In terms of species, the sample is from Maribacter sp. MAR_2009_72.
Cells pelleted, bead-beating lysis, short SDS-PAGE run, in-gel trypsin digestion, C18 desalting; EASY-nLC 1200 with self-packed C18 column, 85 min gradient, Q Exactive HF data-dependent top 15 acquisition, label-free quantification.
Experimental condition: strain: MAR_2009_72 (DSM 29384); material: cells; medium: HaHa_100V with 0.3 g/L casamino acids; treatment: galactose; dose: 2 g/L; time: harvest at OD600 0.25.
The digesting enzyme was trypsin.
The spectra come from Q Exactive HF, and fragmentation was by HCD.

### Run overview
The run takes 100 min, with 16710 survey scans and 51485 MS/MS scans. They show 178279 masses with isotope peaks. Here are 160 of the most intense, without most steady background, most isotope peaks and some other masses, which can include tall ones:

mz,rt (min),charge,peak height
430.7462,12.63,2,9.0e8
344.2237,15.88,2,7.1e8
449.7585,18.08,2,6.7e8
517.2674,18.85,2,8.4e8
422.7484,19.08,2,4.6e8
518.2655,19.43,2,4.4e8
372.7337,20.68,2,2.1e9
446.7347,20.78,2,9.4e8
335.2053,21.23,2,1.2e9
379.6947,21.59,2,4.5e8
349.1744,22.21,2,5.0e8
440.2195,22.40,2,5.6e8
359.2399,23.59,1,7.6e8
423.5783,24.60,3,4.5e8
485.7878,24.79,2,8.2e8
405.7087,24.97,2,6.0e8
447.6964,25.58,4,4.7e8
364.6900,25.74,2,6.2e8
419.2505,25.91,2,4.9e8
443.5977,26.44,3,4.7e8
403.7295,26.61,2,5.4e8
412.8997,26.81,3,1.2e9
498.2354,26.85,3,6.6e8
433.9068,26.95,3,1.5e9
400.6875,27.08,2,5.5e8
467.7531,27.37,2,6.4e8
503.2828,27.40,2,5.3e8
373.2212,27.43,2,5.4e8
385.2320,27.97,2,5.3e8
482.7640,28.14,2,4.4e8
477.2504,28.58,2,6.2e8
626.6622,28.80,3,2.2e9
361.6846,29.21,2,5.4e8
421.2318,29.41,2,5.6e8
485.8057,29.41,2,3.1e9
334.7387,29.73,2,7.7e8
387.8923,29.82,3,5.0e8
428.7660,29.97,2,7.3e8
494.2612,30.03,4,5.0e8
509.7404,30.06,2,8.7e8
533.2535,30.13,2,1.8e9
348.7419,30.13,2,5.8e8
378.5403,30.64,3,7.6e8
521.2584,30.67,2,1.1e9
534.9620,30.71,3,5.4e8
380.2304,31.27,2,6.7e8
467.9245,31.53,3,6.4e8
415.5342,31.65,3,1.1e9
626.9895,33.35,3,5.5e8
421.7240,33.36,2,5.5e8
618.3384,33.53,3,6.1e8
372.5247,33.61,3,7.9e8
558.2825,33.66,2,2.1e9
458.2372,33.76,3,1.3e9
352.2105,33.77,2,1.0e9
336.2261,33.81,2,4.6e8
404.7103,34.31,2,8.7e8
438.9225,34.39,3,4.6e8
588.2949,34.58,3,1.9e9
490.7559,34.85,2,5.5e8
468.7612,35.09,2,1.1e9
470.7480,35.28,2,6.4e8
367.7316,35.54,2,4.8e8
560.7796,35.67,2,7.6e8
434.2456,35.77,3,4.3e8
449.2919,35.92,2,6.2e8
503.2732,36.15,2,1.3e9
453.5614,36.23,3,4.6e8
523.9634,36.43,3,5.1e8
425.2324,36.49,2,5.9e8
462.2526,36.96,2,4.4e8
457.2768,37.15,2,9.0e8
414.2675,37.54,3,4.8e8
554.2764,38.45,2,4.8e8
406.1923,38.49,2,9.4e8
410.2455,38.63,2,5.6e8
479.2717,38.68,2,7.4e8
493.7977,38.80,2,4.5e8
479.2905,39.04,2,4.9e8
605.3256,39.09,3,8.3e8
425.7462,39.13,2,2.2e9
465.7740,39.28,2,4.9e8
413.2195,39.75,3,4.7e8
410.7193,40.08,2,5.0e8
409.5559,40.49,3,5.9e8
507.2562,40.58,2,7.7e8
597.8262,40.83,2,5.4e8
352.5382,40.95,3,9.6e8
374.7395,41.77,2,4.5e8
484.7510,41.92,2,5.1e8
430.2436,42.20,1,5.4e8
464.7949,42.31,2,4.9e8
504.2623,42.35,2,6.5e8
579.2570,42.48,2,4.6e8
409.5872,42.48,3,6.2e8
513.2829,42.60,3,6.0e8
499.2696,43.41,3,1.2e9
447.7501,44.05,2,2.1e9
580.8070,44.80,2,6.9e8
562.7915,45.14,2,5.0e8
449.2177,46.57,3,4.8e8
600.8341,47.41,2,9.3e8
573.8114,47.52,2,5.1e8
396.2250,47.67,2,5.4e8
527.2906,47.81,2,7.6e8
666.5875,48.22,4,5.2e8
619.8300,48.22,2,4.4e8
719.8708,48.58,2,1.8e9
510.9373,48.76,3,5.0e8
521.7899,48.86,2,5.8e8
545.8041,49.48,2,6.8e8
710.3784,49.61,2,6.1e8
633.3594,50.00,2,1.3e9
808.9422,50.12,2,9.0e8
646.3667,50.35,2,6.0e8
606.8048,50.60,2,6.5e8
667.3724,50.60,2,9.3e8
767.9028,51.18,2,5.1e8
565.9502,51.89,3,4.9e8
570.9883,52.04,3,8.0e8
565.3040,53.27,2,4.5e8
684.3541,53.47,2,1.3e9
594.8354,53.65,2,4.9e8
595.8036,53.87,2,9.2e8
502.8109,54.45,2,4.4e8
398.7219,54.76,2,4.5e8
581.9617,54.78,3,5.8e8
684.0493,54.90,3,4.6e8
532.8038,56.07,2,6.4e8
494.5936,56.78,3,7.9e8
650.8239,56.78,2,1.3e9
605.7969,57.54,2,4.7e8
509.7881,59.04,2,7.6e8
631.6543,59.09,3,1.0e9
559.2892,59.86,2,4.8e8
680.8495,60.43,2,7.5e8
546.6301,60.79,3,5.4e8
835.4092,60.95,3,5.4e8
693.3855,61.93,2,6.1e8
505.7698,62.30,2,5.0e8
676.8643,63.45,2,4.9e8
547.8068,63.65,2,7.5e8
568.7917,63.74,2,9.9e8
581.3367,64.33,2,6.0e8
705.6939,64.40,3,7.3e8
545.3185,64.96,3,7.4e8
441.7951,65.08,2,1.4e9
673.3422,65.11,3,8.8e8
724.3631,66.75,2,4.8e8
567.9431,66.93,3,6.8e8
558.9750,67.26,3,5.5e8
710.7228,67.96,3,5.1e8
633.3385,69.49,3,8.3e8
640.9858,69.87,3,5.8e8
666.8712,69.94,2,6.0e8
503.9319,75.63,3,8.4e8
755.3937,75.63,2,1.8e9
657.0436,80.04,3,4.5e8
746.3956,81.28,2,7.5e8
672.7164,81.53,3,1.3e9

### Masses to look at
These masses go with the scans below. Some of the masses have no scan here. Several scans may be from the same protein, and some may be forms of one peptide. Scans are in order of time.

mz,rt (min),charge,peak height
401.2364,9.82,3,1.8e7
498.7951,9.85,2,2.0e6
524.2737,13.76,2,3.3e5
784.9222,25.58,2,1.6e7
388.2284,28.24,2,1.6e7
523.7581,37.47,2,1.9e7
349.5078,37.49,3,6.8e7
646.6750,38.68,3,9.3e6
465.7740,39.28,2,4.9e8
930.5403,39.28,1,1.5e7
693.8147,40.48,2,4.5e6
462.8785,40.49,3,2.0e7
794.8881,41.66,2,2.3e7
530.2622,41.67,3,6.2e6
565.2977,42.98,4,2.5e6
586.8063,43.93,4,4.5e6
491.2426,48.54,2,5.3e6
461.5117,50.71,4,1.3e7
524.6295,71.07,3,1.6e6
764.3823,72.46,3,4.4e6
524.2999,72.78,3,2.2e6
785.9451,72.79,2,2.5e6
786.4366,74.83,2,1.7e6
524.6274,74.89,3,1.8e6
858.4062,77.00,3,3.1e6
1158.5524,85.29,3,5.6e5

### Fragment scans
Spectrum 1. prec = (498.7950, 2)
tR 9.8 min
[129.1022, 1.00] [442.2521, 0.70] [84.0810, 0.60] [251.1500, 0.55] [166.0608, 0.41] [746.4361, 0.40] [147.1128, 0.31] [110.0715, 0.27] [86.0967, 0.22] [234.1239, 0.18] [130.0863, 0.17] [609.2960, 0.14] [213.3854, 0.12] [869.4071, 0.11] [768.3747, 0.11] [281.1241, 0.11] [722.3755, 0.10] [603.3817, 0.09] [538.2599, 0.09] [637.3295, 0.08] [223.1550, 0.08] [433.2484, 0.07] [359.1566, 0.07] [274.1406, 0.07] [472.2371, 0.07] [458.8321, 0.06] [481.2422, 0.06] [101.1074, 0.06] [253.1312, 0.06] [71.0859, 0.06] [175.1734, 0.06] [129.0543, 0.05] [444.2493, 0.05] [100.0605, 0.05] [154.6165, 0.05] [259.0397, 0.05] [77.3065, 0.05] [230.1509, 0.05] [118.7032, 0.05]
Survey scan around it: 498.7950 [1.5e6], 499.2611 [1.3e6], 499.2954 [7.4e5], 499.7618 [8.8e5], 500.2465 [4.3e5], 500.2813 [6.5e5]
Best hit: none found

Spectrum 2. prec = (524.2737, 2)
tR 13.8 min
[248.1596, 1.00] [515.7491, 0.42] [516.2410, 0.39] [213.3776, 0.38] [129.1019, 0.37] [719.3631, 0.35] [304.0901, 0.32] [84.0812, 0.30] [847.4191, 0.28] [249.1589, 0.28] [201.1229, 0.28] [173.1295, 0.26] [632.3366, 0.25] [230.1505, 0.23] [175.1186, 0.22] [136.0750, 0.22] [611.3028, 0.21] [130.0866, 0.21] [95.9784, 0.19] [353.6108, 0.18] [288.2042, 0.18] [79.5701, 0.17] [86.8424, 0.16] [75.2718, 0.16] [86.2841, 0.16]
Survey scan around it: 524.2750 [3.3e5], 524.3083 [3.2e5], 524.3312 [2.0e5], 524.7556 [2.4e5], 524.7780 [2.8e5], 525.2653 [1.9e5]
Best hit: VTQSSQELR
Certainty: good, 90%
Annotation: 173.13 = a2 | 175.12 = y1 | 201.12 = b2 | 288.20 = y2 | 632.34 = y5 | 719.36 = y6 | 847.42 = y7

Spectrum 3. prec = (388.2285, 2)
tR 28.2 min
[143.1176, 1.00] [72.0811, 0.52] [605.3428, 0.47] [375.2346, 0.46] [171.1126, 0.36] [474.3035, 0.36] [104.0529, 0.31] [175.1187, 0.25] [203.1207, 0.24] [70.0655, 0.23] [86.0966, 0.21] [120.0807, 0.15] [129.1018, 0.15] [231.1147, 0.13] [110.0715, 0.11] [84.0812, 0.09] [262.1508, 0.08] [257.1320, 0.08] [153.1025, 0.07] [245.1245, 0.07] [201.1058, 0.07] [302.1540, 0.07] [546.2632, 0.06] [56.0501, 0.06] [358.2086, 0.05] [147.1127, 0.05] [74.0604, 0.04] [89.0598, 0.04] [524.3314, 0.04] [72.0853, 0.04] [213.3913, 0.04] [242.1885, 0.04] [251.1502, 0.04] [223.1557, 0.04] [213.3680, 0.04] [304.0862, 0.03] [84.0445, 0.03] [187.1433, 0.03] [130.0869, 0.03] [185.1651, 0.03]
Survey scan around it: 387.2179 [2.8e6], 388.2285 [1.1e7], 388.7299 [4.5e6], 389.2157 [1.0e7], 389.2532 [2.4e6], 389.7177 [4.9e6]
Best hit: AVMVISR
Certainty: fair, 80%
Annotation: 72.08 = immonium V | 86.10 = immonium L/I | 104.05 = immonium M | 143.12 = a2 | 153.10 = b2-H2O | 171.11 = b2 | 175.12 = y1 | 203.12 = int VM-CO | 231.11 = int VM | 245.12 = y2-NH3 | 262.15 = y2 | 302.15 = b3 | 358.21 = y3-NH3 | 375.23 = y3 | 474.30 = y4 | 605.34 = y5

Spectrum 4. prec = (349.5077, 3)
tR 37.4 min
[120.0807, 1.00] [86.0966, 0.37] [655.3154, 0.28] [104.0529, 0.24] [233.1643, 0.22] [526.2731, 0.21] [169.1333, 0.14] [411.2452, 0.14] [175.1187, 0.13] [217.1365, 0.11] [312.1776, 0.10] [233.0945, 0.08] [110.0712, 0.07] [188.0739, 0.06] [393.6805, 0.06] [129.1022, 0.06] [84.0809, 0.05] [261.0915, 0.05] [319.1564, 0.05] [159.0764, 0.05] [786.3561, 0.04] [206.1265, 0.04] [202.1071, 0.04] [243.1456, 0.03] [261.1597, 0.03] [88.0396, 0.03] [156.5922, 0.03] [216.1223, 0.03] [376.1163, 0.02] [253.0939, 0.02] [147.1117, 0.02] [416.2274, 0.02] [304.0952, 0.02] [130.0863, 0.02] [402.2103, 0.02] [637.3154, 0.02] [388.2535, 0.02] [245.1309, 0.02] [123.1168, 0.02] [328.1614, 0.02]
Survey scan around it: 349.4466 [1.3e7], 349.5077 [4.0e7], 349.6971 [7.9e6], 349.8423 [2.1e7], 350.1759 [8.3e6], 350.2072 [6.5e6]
Best hit: FLMEDVHR
Certainty: firm, 99%
Annotation: 86.10 = immonium L/I | 88.04 = immonium D | 104.05 = immonium M | 110.07 = immonium H | 120.08 = immonium F | 156.59 = y2++ | 175.12 = y1 | 206.13 = y3++ | 217.14 = int LM-CO | 233.09 = int ME-CO | 233.16 = a2 | 243.15 = b2-H2O | 245.13 = int LM | 261.09 = int ME | 261.16 = b2 | 312.18 = y2 | 319.16 = y5-H2O++ | 328.16 = y5++ | 376.12 = int MED | 393.68 = y6++ | 411.25 = y3 | 526.27 = y4 | 655.32 = y5 | 786.36 = y6

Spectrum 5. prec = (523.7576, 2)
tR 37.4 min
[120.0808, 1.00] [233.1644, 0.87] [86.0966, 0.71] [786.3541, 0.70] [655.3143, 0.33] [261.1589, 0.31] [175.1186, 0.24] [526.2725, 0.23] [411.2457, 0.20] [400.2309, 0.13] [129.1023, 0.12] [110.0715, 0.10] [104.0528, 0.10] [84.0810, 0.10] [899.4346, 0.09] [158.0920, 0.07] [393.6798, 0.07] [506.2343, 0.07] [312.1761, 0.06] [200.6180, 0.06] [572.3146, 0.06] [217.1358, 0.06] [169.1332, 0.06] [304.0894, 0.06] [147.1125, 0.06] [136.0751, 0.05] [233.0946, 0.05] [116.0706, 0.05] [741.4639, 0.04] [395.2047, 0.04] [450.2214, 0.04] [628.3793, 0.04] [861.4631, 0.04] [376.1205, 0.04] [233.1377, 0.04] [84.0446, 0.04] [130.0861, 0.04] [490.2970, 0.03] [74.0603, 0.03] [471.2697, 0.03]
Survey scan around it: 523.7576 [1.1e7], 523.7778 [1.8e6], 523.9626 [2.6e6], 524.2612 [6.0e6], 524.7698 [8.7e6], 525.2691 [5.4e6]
The same neutral mass as scan 4, in a different charge state and at about the same time. Shared peaks include scan 4's b2, y1, y2, y3, y4, y5, y6 and y6++.
Best hit: FLMEDVHR
Certainty: firm, 99%
Annotation: 84.04 = immonium E-H2O | 86.10 = immonium L/I | 104.05 = immonium M | 110.07 = immonium H | 120.08 = immonium F | 158.09 = y1-NH3 | 175.12 = y1 | 233.16 = a2 | 261.16 = b2 | 312.18 = y2 | 393.68 = y6++ | 411.25 = y3 | 450.22 = y7++ | 526.27 = y4 | 655.31 = y5 | 786.35 = y6 | 899.43 = y7
Another precursor seems to contribute: KPVVGFIAGETAPAGR [z=3] - 400.23 = y4 | 471.27 = y5 | 572.31 = y6 | 628.38 = b6 | 741.46 = b7

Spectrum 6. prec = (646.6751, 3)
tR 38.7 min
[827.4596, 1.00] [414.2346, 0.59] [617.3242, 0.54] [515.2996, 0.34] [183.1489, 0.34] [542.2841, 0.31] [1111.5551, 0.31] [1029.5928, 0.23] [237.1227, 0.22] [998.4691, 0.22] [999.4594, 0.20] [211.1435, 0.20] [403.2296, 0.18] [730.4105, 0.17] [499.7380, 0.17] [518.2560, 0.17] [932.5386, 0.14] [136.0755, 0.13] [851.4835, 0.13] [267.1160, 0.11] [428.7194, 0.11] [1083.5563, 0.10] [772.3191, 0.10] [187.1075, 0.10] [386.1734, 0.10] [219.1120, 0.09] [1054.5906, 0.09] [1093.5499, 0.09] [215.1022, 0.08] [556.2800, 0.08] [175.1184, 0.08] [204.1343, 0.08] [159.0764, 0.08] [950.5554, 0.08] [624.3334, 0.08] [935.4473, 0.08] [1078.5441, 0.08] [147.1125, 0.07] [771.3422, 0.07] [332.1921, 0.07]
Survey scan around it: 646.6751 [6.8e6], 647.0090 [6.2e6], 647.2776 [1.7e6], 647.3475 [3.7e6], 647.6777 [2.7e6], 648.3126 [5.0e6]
Best hit: ASMKEHSIGGIPIVDAQGK
Certainty: firm, 99%
Annotation: 147.11 = y1 | 159.08 = b2 | 183.15 = int IP-CO | 187.11 = y2-NH3 | 204.13 = y2 | 211.14 = int IP | 215.10 = int VD | 332.19 = y3 | 386.17 = b7++ | 403.23 = y4 | 414.23 = y8++ | 499.74 = b10++ | 518.26 = y5 | 556.28 = b11++ | 617.32 = y6 | 624.33 = int PIVDAQ | 730.41 = y7 | 771.34 = b7 | 827.46 = y8 | 998.47 = b10 | 1054.59 = y11 | 1083.56 = a11 | 1093.55 = b11-H2O | 1111.56 = b11

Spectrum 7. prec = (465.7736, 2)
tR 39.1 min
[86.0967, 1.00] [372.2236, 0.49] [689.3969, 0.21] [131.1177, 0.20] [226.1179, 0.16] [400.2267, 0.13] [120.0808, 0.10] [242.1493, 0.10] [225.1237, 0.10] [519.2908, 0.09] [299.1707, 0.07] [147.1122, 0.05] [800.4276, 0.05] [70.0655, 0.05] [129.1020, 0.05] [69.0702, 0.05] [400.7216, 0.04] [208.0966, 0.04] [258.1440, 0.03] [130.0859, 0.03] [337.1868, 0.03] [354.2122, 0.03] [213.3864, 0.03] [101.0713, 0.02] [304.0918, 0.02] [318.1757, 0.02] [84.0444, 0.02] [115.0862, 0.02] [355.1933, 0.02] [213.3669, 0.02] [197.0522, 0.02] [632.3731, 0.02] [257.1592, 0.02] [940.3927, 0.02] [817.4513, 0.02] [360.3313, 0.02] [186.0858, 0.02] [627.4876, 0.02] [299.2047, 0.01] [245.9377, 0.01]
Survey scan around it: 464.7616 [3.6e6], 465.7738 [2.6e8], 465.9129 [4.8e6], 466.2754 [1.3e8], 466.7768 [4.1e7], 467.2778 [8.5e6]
Best hit: IQGLFPQK
Certainty: firm, 99%
Annotation: 70.07 = immonium P | 84.04 = immonium Q-NH3 | 86.10 = immonium L/I | 101.07 = immonium Q | 120.08 = immonium F | 129.10 = y1-H2O | 130.09 = y1-NH3 | 147.11 = y1 | 186.09 = int QG | 225.12 = b2-NH3 | 226.12 = int PQ | 242.15 = b2 | 257.16 = y2-H2O | 258.14 = y2-NH3 | 299.17 = b3 | 354.21 = y3-H2O | 355.19 = y3-NH3 | 372.22 = y3 | 400.72 = y7-NH3++ | 519.29 = y4 | 632.37 = y5 | 689.40 = y6 | 800.43 = y7-NH3 | 817.45 = y7

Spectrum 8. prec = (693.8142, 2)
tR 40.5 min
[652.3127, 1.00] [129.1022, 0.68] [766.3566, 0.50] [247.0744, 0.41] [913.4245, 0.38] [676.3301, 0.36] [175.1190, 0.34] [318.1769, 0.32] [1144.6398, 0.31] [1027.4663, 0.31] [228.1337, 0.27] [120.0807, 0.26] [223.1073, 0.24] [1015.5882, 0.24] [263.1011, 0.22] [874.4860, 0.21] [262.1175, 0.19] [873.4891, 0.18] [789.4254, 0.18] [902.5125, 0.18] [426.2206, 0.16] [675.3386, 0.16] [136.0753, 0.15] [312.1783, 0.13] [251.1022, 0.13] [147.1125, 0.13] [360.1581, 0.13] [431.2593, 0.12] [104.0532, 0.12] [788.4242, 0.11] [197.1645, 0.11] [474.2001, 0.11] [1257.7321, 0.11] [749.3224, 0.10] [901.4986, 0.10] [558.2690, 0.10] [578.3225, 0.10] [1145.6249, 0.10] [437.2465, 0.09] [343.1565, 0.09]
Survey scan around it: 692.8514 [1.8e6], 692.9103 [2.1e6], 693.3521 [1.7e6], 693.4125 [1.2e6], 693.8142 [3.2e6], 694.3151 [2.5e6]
Best hit: MDINFNPENHR
Certainty: firm, 99%
Annotation: 104.05 = immonium M | 120.08 = immonium F | 175.12 = y1 | 228.13 = int IN | 247.07 = b2 | 262.12 = int NF | 312.18 = y2 | 360.16 = b3 | 426.22 = y3 | 474.20 = b4 | 652.31 = y5 | 766.36 = y6 | 913.42 = y7 | 1027.47 = y8

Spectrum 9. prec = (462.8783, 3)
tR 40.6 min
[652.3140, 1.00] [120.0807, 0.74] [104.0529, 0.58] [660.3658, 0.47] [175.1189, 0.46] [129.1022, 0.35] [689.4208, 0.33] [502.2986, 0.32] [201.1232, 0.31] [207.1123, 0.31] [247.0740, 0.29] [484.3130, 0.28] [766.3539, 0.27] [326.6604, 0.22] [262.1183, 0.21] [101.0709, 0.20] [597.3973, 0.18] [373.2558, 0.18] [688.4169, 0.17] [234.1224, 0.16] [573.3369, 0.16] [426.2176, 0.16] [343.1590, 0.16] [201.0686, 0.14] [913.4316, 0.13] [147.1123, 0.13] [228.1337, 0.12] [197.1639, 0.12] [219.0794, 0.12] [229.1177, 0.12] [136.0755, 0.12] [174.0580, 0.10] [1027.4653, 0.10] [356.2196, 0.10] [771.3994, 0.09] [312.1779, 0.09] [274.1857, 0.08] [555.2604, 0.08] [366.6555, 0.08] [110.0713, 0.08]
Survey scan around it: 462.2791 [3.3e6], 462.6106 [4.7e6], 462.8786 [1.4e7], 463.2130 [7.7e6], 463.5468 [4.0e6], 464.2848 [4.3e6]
Same neutral mass as scan 8, in a different charge state and at about the same time. Shared peaks include that scan's b2, y1, y2, y3, y5, y6, y7 and y8.
Best hit: MDINFNPENHR
Certainty: firm, 99%
Annotation: 104.05 = immonium M | 110.07 = immonium H | 120.08 = immonium F | 175.12 = y1 | 201.12 = int DI-CO | 219.08 = a2 | 228.13 = int IN | 229.12 = int DI | 234.12 = int NF-CO | 247.07 = b2 | 262.12 = int NF | 312.18 = y2 | 326.66 = y5++ | 343.16 = y8+++ | 426.22 = y3 | 555.26 = y4 | 652.31 = y5 | 766.35 = y6 | 913.43 = y7 | 1027.47 = y8

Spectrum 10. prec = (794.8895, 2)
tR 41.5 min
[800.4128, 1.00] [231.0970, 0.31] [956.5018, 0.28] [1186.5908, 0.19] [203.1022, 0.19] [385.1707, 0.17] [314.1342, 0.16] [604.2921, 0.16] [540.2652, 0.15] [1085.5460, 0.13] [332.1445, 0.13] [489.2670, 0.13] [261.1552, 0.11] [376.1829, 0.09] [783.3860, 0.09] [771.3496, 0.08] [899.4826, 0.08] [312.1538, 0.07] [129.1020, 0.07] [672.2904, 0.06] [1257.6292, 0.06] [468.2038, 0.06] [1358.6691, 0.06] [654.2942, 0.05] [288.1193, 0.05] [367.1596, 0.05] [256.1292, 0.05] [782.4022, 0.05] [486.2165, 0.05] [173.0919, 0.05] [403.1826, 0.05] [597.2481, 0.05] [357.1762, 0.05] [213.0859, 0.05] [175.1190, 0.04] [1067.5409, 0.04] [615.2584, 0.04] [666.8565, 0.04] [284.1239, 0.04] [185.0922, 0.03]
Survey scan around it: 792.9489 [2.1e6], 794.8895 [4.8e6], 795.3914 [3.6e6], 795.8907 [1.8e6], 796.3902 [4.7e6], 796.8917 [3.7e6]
Best hit: TETATEGVPVDLDNK
Certainty: firm, 99%
Annotation: 129.10 = y1-H2O | 173.09 = int TA | 203.10 = a2 | 213.09 = b2-H2O | 231.10 = b2 | 261.16 = y2 | 288.12 = int TEG | 312.15 = int PVD | 314.13 = b3-H2O | 332.14 = b3 | 376.18 = y3 | 385.17 = b4-H2O | 403.18 = b4 | 486.22 = b5-H2O | 489.27 = y4 | 540.27 = int PVDLD | 604.29 = y5 | 615.26 = b6-H2O | 771.35 = b8-H2O | 782.40 = y7-H2O | 783.39 = y7-NH3 | 800.41 = y7 | 899.48 = y8 | 956.50 = y9 | 1067.54 = y10-H2O | 1085.55 = y10 | 1186.59 = y11 | 1257.63 = y12 | 1358.67 = y13

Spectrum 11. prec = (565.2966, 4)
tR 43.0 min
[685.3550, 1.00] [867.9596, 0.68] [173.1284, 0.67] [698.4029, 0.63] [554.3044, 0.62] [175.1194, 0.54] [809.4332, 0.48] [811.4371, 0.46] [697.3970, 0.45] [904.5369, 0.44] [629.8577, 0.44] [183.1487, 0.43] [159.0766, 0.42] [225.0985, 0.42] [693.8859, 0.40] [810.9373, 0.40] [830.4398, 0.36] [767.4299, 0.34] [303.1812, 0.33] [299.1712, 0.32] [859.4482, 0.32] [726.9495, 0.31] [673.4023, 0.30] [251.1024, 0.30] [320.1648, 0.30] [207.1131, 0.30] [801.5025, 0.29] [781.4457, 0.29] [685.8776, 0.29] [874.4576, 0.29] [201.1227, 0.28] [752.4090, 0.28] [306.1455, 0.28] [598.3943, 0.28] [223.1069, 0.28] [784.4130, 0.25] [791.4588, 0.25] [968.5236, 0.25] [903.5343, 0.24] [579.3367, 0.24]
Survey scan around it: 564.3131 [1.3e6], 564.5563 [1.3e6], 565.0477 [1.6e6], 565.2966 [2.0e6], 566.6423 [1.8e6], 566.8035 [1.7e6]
Best hit: SAYSINSFQTNLEKEQLRK picked at isotope +2
Certainty: firm, 98%
Annotation: 159.08 = b2 | 579.34 = y9++ | 629.86 = y10++ | 673.40 = y5 | 693.89 = y11++ | 767.43 = y12++ | 801.50 = y6 | 810.94 = y13++ | 811.44 = y13++ isotope | 859.45 = y14-NH3++ | 867.96 = y14++

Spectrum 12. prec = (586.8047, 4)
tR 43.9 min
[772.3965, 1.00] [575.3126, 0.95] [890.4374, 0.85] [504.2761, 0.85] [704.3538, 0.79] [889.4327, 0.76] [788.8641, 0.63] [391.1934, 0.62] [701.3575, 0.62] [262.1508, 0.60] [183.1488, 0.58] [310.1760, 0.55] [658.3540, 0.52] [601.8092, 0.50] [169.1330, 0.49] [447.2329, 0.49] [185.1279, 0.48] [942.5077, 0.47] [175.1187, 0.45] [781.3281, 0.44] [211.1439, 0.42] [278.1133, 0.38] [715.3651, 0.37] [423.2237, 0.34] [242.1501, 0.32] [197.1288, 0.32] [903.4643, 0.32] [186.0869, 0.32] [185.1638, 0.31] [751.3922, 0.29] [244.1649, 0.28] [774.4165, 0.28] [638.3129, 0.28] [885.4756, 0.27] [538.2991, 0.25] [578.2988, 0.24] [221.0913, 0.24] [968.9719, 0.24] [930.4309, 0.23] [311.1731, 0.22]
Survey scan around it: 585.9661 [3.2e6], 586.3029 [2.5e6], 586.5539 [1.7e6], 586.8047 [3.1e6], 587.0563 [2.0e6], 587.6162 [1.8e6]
Best hit: LPPVETNYNLGNKEDIVHYK picked at isotope +1
Certainty: firm, 98%
Annotation: 183.15 = a2 | 211.14 = b2 | 310.18 = y2 | 423.22 = int PPVE | 447.23 = y3 | 601.81 = y10++ | 638.31 = int PPVETN | 658.35 = y11++ | 715.37 = y12++ | 751.39 = b7 | 774.42 = y6 | 890.44 = b16-H2O++ | 903.46 = y7 | 968.97 = y16++

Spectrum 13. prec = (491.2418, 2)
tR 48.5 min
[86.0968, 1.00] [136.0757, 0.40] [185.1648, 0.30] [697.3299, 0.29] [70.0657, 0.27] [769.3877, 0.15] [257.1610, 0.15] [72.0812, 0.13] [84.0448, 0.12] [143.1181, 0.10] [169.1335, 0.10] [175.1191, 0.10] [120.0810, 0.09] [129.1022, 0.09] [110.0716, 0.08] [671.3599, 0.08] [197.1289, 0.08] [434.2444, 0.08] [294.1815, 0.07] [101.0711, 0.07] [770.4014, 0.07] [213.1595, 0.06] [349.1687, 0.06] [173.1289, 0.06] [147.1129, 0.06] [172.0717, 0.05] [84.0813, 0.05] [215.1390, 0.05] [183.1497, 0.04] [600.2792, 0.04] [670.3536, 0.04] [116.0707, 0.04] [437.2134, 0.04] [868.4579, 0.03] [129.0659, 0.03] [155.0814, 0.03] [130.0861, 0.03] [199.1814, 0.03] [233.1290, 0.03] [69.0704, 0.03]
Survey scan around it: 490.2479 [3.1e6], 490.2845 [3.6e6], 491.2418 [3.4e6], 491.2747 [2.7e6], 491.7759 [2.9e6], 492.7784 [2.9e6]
Best hit: GGGIPYFDR
Certainty: fair, 80%
Annotation: 70.07 = immonium P | 86.10 = immonium L/I | 120.08 = immonium F | 136.08 = immonium Y | 172.07 = b3 | 175.12 = y1 | 349.17 = y5++ | 437.21 = y3 | 600.28 = y4 | 697.33 = y5

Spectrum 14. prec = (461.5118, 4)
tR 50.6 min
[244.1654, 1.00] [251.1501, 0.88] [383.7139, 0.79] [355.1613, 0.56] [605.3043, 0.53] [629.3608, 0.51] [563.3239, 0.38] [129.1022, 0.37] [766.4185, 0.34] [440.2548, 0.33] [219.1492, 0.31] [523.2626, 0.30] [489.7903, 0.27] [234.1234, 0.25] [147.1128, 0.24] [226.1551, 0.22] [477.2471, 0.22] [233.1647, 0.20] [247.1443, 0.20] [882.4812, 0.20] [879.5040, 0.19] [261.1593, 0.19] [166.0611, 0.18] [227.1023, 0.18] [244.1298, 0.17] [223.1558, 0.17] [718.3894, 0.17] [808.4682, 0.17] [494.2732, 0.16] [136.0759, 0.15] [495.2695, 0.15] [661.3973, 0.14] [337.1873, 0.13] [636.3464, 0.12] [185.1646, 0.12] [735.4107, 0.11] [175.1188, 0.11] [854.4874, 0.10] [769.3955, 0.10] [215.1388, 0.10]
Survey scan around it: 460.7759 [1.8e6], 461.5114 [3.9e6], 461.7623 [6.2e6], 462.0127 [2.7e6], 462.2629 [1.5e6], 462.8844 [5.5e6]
Best hit: LHPEQLFVLHGGTGLPK
Certainty: firm, 99%
Annotation: 129.10 = y1-H2O | 147.11 = y1 | 219.15 = int FV-CO | 223.16 = a2 | 226.16 = y2-H2O | 227.10 = int PE | 233.16 = int LF-CO | 244.17 = y2 | 247.14 = int FV | 251.15 = b2 | 261.16 = int LF | 355.16 = int PEQ | 383.71 = y8++ | 440.25 = y9++ | 477.25 = b4 | 489.79 = y10++ | 563.32 = y11++ | 605.30 = b5 | 629.36 = y7 | 636.35 = b11++ | 718.39 = b6 | 766.42 = y8 | 879.50 = y9

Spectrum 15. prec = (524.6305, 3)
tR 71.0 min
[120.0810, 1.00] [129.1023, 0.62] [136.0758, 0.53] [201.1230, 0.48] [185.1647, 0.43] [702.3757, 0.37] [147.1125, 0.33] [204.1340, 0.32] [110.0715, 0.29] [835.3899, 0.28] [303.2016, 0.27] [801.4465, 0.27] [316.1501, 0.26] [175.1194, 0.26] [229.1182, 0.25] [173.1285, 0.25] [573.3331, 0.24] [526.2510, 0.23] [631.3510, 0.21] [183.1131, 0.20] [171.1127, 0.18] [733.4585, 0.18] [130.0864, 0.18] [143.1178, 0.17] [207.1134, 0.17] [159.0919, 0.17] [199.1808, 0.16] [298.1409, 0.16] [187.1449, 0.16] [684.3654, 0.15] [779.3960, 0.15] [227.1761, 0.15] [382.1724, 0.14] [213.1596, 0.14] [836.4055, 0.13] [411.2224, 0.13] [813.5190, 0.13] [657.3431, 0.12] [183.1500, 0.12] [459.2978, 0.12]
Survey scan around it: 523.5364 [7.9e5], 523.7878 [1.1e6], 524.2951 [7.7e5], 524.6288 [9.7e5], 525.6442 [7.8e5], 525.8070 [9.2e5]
Best hit: EVSLDILVENGVVGK picked at isotope +1
Certainty: firm, 99%
Annotation: 129.10 = y1-H2O | 130.09 = y1-NH3 | 147.11 = y1 | 201.12 = a2 | 204.13 = y2 | 229.12 = b2 | 298.14 = b3-H2O | 303.20 = y3 | 316.15 = b3 | 411.22 = b4-H2O | 459.30 = y5 | 526.25 = b5-H2O | 573.33 = y6 | 657.34 = b6 | 684.37 = y7-H2O | 702.38 = y7 | 801.45 = y8

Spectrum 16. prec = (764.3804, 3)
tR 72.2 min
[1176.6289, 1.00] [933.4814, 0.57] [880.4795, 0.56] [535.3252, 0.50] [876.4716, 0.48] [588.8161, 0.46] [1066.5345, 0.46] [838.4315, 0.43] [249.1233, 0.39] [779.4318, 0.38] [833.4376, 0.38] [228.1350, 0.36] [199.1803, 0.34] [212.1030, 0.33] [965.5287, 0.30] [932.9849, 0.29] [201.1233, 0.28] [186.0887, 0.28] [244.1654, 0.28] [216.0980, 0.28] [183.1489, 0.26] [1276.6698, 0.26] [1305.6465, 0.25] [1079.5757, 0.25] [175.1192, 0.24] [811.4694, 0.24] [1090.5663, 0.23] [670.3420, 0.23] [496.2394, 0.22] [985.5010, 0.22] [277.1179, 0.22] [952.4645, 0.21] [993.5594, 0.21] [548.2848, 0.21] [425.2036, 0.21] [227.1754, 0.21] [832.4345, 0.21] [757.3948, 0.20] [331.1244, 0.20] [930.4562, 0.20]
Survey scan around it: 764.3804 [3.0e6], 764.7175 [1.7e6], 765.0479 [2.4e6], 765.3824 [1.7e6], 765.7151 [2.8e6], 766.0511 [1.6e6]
Best hit: TEEELEDGVIPNSINLDIYK
Certainty: tentative, 60%
Annotation: 588.82 = y10++ | 965.53 = y8 | 1079.58 = y9 | 1176.63 = y10
Another precursor seems to contribute: LLQSSNNVLNTNLTGLLAYDK [z=3] - 227.18 = b2 | 425.20 = y3 | 496.24 = y4 | 779.43 = y7 | 880.48 = y8 | 993.56 = y9

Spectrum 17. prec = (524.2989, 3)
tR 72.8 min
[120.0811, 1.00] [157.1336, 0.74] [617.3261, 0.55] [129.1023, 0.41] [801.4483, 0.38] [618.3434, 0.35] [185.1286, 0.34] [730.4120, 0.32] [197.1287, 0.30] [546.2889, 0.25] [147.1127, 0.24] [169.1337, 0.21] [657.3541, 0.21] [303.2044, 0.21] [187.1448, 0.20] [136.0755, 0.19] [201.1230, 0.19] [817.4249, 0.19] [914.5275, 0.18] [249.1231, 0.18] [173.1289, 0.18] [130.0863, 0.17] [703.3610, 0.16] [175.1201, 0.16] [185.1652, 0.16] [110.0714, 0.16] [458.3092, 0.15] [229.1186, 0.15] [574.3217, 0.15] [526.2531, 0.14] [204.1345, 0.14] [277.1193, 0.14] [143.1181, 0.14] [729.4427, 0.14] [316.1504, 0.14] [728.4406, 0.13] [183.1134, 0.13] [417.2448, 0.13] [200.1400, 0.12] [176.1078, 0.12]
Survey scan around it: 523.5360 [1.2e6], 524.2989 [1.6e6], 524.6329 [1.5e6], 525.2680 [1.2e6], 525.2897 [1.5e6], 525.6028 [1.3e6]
Best hit: EVSLDILVENGVVGK
Certainty: good, 85%
Annotation: 129.10 = y1-H2O | 130.09 = y1-NH3 | 147.11 = y1 | 201.12 = a2 | 204.13 = y2 | 229.12 = b2 | 303.20 = y3 | 316.15 = b3 | 526.25 = b5-H2O | 801.45 = y8 | 914.53 = y9

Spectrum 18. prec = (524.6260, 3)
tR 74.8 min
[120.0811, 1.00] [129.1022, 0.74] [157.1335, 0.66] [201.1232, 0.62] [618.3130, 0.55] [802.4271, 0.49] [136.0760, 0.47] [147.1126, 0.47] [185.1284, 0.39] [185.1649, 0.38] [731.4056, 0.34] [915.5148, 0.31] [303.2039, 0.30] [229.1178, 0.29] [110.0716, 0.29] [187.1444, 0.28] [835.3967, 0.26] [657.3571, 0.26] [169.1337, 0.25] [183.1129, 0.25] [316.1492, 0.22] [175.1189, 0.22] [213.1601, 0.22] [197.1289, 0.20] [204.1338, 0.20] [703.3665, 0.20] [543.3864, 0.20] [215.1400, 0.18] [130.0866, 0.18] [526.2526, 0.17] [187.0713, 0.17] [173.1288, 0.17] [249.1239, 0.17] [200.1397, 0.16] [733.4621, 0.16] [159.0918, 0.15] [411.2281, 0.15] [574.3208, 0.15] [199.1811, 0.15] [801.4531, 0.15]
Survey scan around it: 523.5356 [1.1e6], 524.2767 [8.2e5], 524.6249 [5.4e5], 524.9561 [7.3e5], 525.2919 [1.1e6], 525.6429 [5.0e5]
Against scan 17, the neutral mass is about 0.98 Da heavier. Shared peaks include scan 17's b2, b3, y1, y2 and y3. Shifted by that mass: scan 17's y8 to 802.43, y9 to 915.51.
Best hit: EVSLDILVEN[Deamidated]GVVGK
Certainty: good, 95%
Annotation: 129.10 = y1-H2O | 130.09 = y1-NH3 | 147.11 = y1 | 201.12 = a2 | 204.13 = y2 | 229.12 = b2 | 303.20 = y3 | 316.15 = b3 | 411.23 = b4-H2O | 526.25 = b5-H2O | 574.32 = y6 | 657.36 = b6 | 703.37 = y7 | 802.43 = y8 | 915.51 = y9

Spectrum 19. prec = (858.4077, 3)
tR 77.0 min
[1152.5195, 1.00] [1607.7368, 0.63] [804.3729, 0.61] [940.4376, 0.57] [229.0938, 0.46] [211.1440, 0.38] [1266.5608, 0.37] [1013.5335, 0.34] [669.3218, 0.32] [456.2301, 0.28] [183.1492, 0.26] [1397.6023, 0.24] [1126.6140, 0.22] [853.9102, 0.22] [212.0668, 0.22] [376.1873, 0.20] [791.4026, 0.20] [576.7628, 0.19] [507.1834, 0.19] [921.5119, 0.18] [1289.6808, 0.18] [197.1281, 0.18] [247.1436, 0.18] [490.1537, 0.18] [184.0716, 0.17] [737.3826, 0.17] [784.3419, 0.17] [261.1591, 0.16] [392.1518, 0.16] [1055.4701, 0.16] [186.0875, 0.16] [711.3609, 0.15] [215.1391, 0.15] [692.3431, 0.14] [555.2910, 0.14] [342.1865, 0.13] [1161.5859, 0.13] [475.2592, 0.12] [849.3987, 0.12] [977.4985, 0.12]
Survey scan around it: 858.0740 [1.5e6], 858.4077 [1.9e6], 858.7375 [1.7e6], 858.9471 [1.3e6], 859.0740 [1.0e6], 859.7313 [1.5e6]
Best hit: NNYDLFVVPLMNPDGVDNGHWR picked at isotope +1
Certainty: good, 90%
Annotation: 183.15 = int PL-CO | 197.13 = int VP | 211.14 = int PL | 212.07 = b2-NH3 | 229.09 = b2 | 247.14 = int FV | 261.16 = int LF | 342.19 = int PLM | 376.19 = int DLF | 456.23 = int PLMN | 490.15 = b4-NH3 | 507.18 = b4 | 576.76 = y10++ | 669.32 = y5 | 784.34 = y6 | 804.37 = y14++ | 853.91 = y15++ | 940.44 = y8 | 1055.47 = y9 | 1152.52 = y10 | 1266.56 = y11 | 1397.60 = y12 | 1607.74 = y14

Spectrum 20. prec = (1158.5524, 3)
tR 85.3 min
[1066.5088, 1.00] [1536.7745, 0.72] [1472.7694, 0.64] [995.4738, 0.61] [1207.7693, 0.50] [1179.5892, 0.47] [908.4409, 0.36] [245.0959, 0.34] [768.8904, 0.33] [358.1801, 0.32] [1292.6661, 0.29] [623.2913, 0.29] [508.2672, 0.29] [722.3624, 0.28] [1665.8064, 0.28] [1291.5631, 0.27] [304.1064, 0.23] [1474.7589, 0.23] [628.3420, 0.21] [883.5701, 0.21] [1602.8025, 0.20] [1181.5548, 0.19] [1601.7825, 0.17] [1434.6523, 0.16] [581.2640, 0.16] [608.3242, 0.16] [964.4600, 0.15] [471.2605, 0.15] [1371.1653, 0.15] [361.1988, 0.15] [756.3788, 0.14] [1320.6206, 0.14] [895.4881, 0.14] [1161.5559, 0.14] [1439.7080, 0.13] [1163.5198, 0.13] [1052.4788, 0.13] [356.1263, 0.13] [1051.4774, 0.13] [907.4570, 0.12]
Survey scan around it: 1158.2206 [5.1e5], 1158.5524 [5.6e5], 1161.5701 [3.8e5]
Best hit: FDDNSFGEVGLGVGGGGAGIEPM[Oxidation]LLASWVDFWR picked at isotope +2
Certainty: good, 85%
Annotation: 245.10 = b2-H2O | 358.18 = int PM[Oxidation]L | 361.20 = y2 | 471.26 = int PM[Oxidation]LL | 508.27 = y3 | 623.29 = y4 | 722.36 = y5 | 768.89 = y12++ | 908.44 = y6 | 995.47 = y7 | 1066.51 = y8 | 1179.59 = y9 | 1292.67 = y10 | 1439.71 = y11 | 1472.77 = y12-CH4SO | 1536.77 = y12 | 1665.81 = y13

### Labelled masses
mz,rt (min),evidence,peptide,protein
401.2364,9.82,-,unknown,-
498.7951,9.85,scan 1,unknown,-
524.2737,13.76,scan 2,VTQSSQELR,-
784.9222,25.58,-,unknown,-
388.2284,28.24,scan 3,AVMVISR (uncertain),"Zinc carboxypeptidase (A0ABY0UEN3), if the peptide is right"
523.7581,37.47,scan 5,FLMEDVHR,-
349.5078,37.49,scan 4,FLMEDVHR,-
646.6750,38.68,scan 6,ASMKEHSIGGIPIVDAQGK,-
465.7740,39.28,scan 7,IQGLFPQK,-
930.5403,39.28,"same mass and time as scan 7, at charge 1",IQGLFPQK,-
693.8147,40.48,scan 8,MDINFNPENHR,-
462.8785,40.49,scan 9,MDINFNPENHR,-
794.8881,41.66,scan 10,TETATEGVPVDLDNK,-
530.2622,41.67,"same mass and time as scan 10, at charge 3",TETATEGVPVDLDNK,-
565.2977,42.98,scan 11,SAYSINSFQTNLEKEQLRK picked at isotope +2,-
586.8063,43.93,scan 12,LPPVETNYNLGNKEDIVHYK picked at isotope +1,-
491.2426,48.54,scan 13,GGGIPYFDR (uncertain),-
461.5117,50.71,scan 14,LHPEQLFVLHGGTGLPK,-
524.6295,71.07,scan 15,EVSLDILVENGVVGK picked at isotope +1,-
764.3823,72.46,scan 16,TEEELEDGVIPNSINLDIYK (uncertain),-
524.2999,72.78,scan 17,EVSLDILVENGVVGK,-
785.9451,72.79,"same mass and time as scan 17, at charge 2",EVSLDILVENGVVGK,-
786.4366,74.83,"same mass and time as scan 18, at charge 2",EVSLDILVEN[Deamidated]GVVGK,-
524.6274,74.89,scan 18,EVSLDILVEN[Deamidated]GVVGK,-
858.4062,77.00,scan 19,NNYDLFVVPLMNPDGVDNGHWR picked at isotope +1,-
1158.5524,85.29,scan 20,FDDNSFGEVGLGVGGGGAGIEPM[Oxidation]LLASWVDFWR picked at isotope +2,-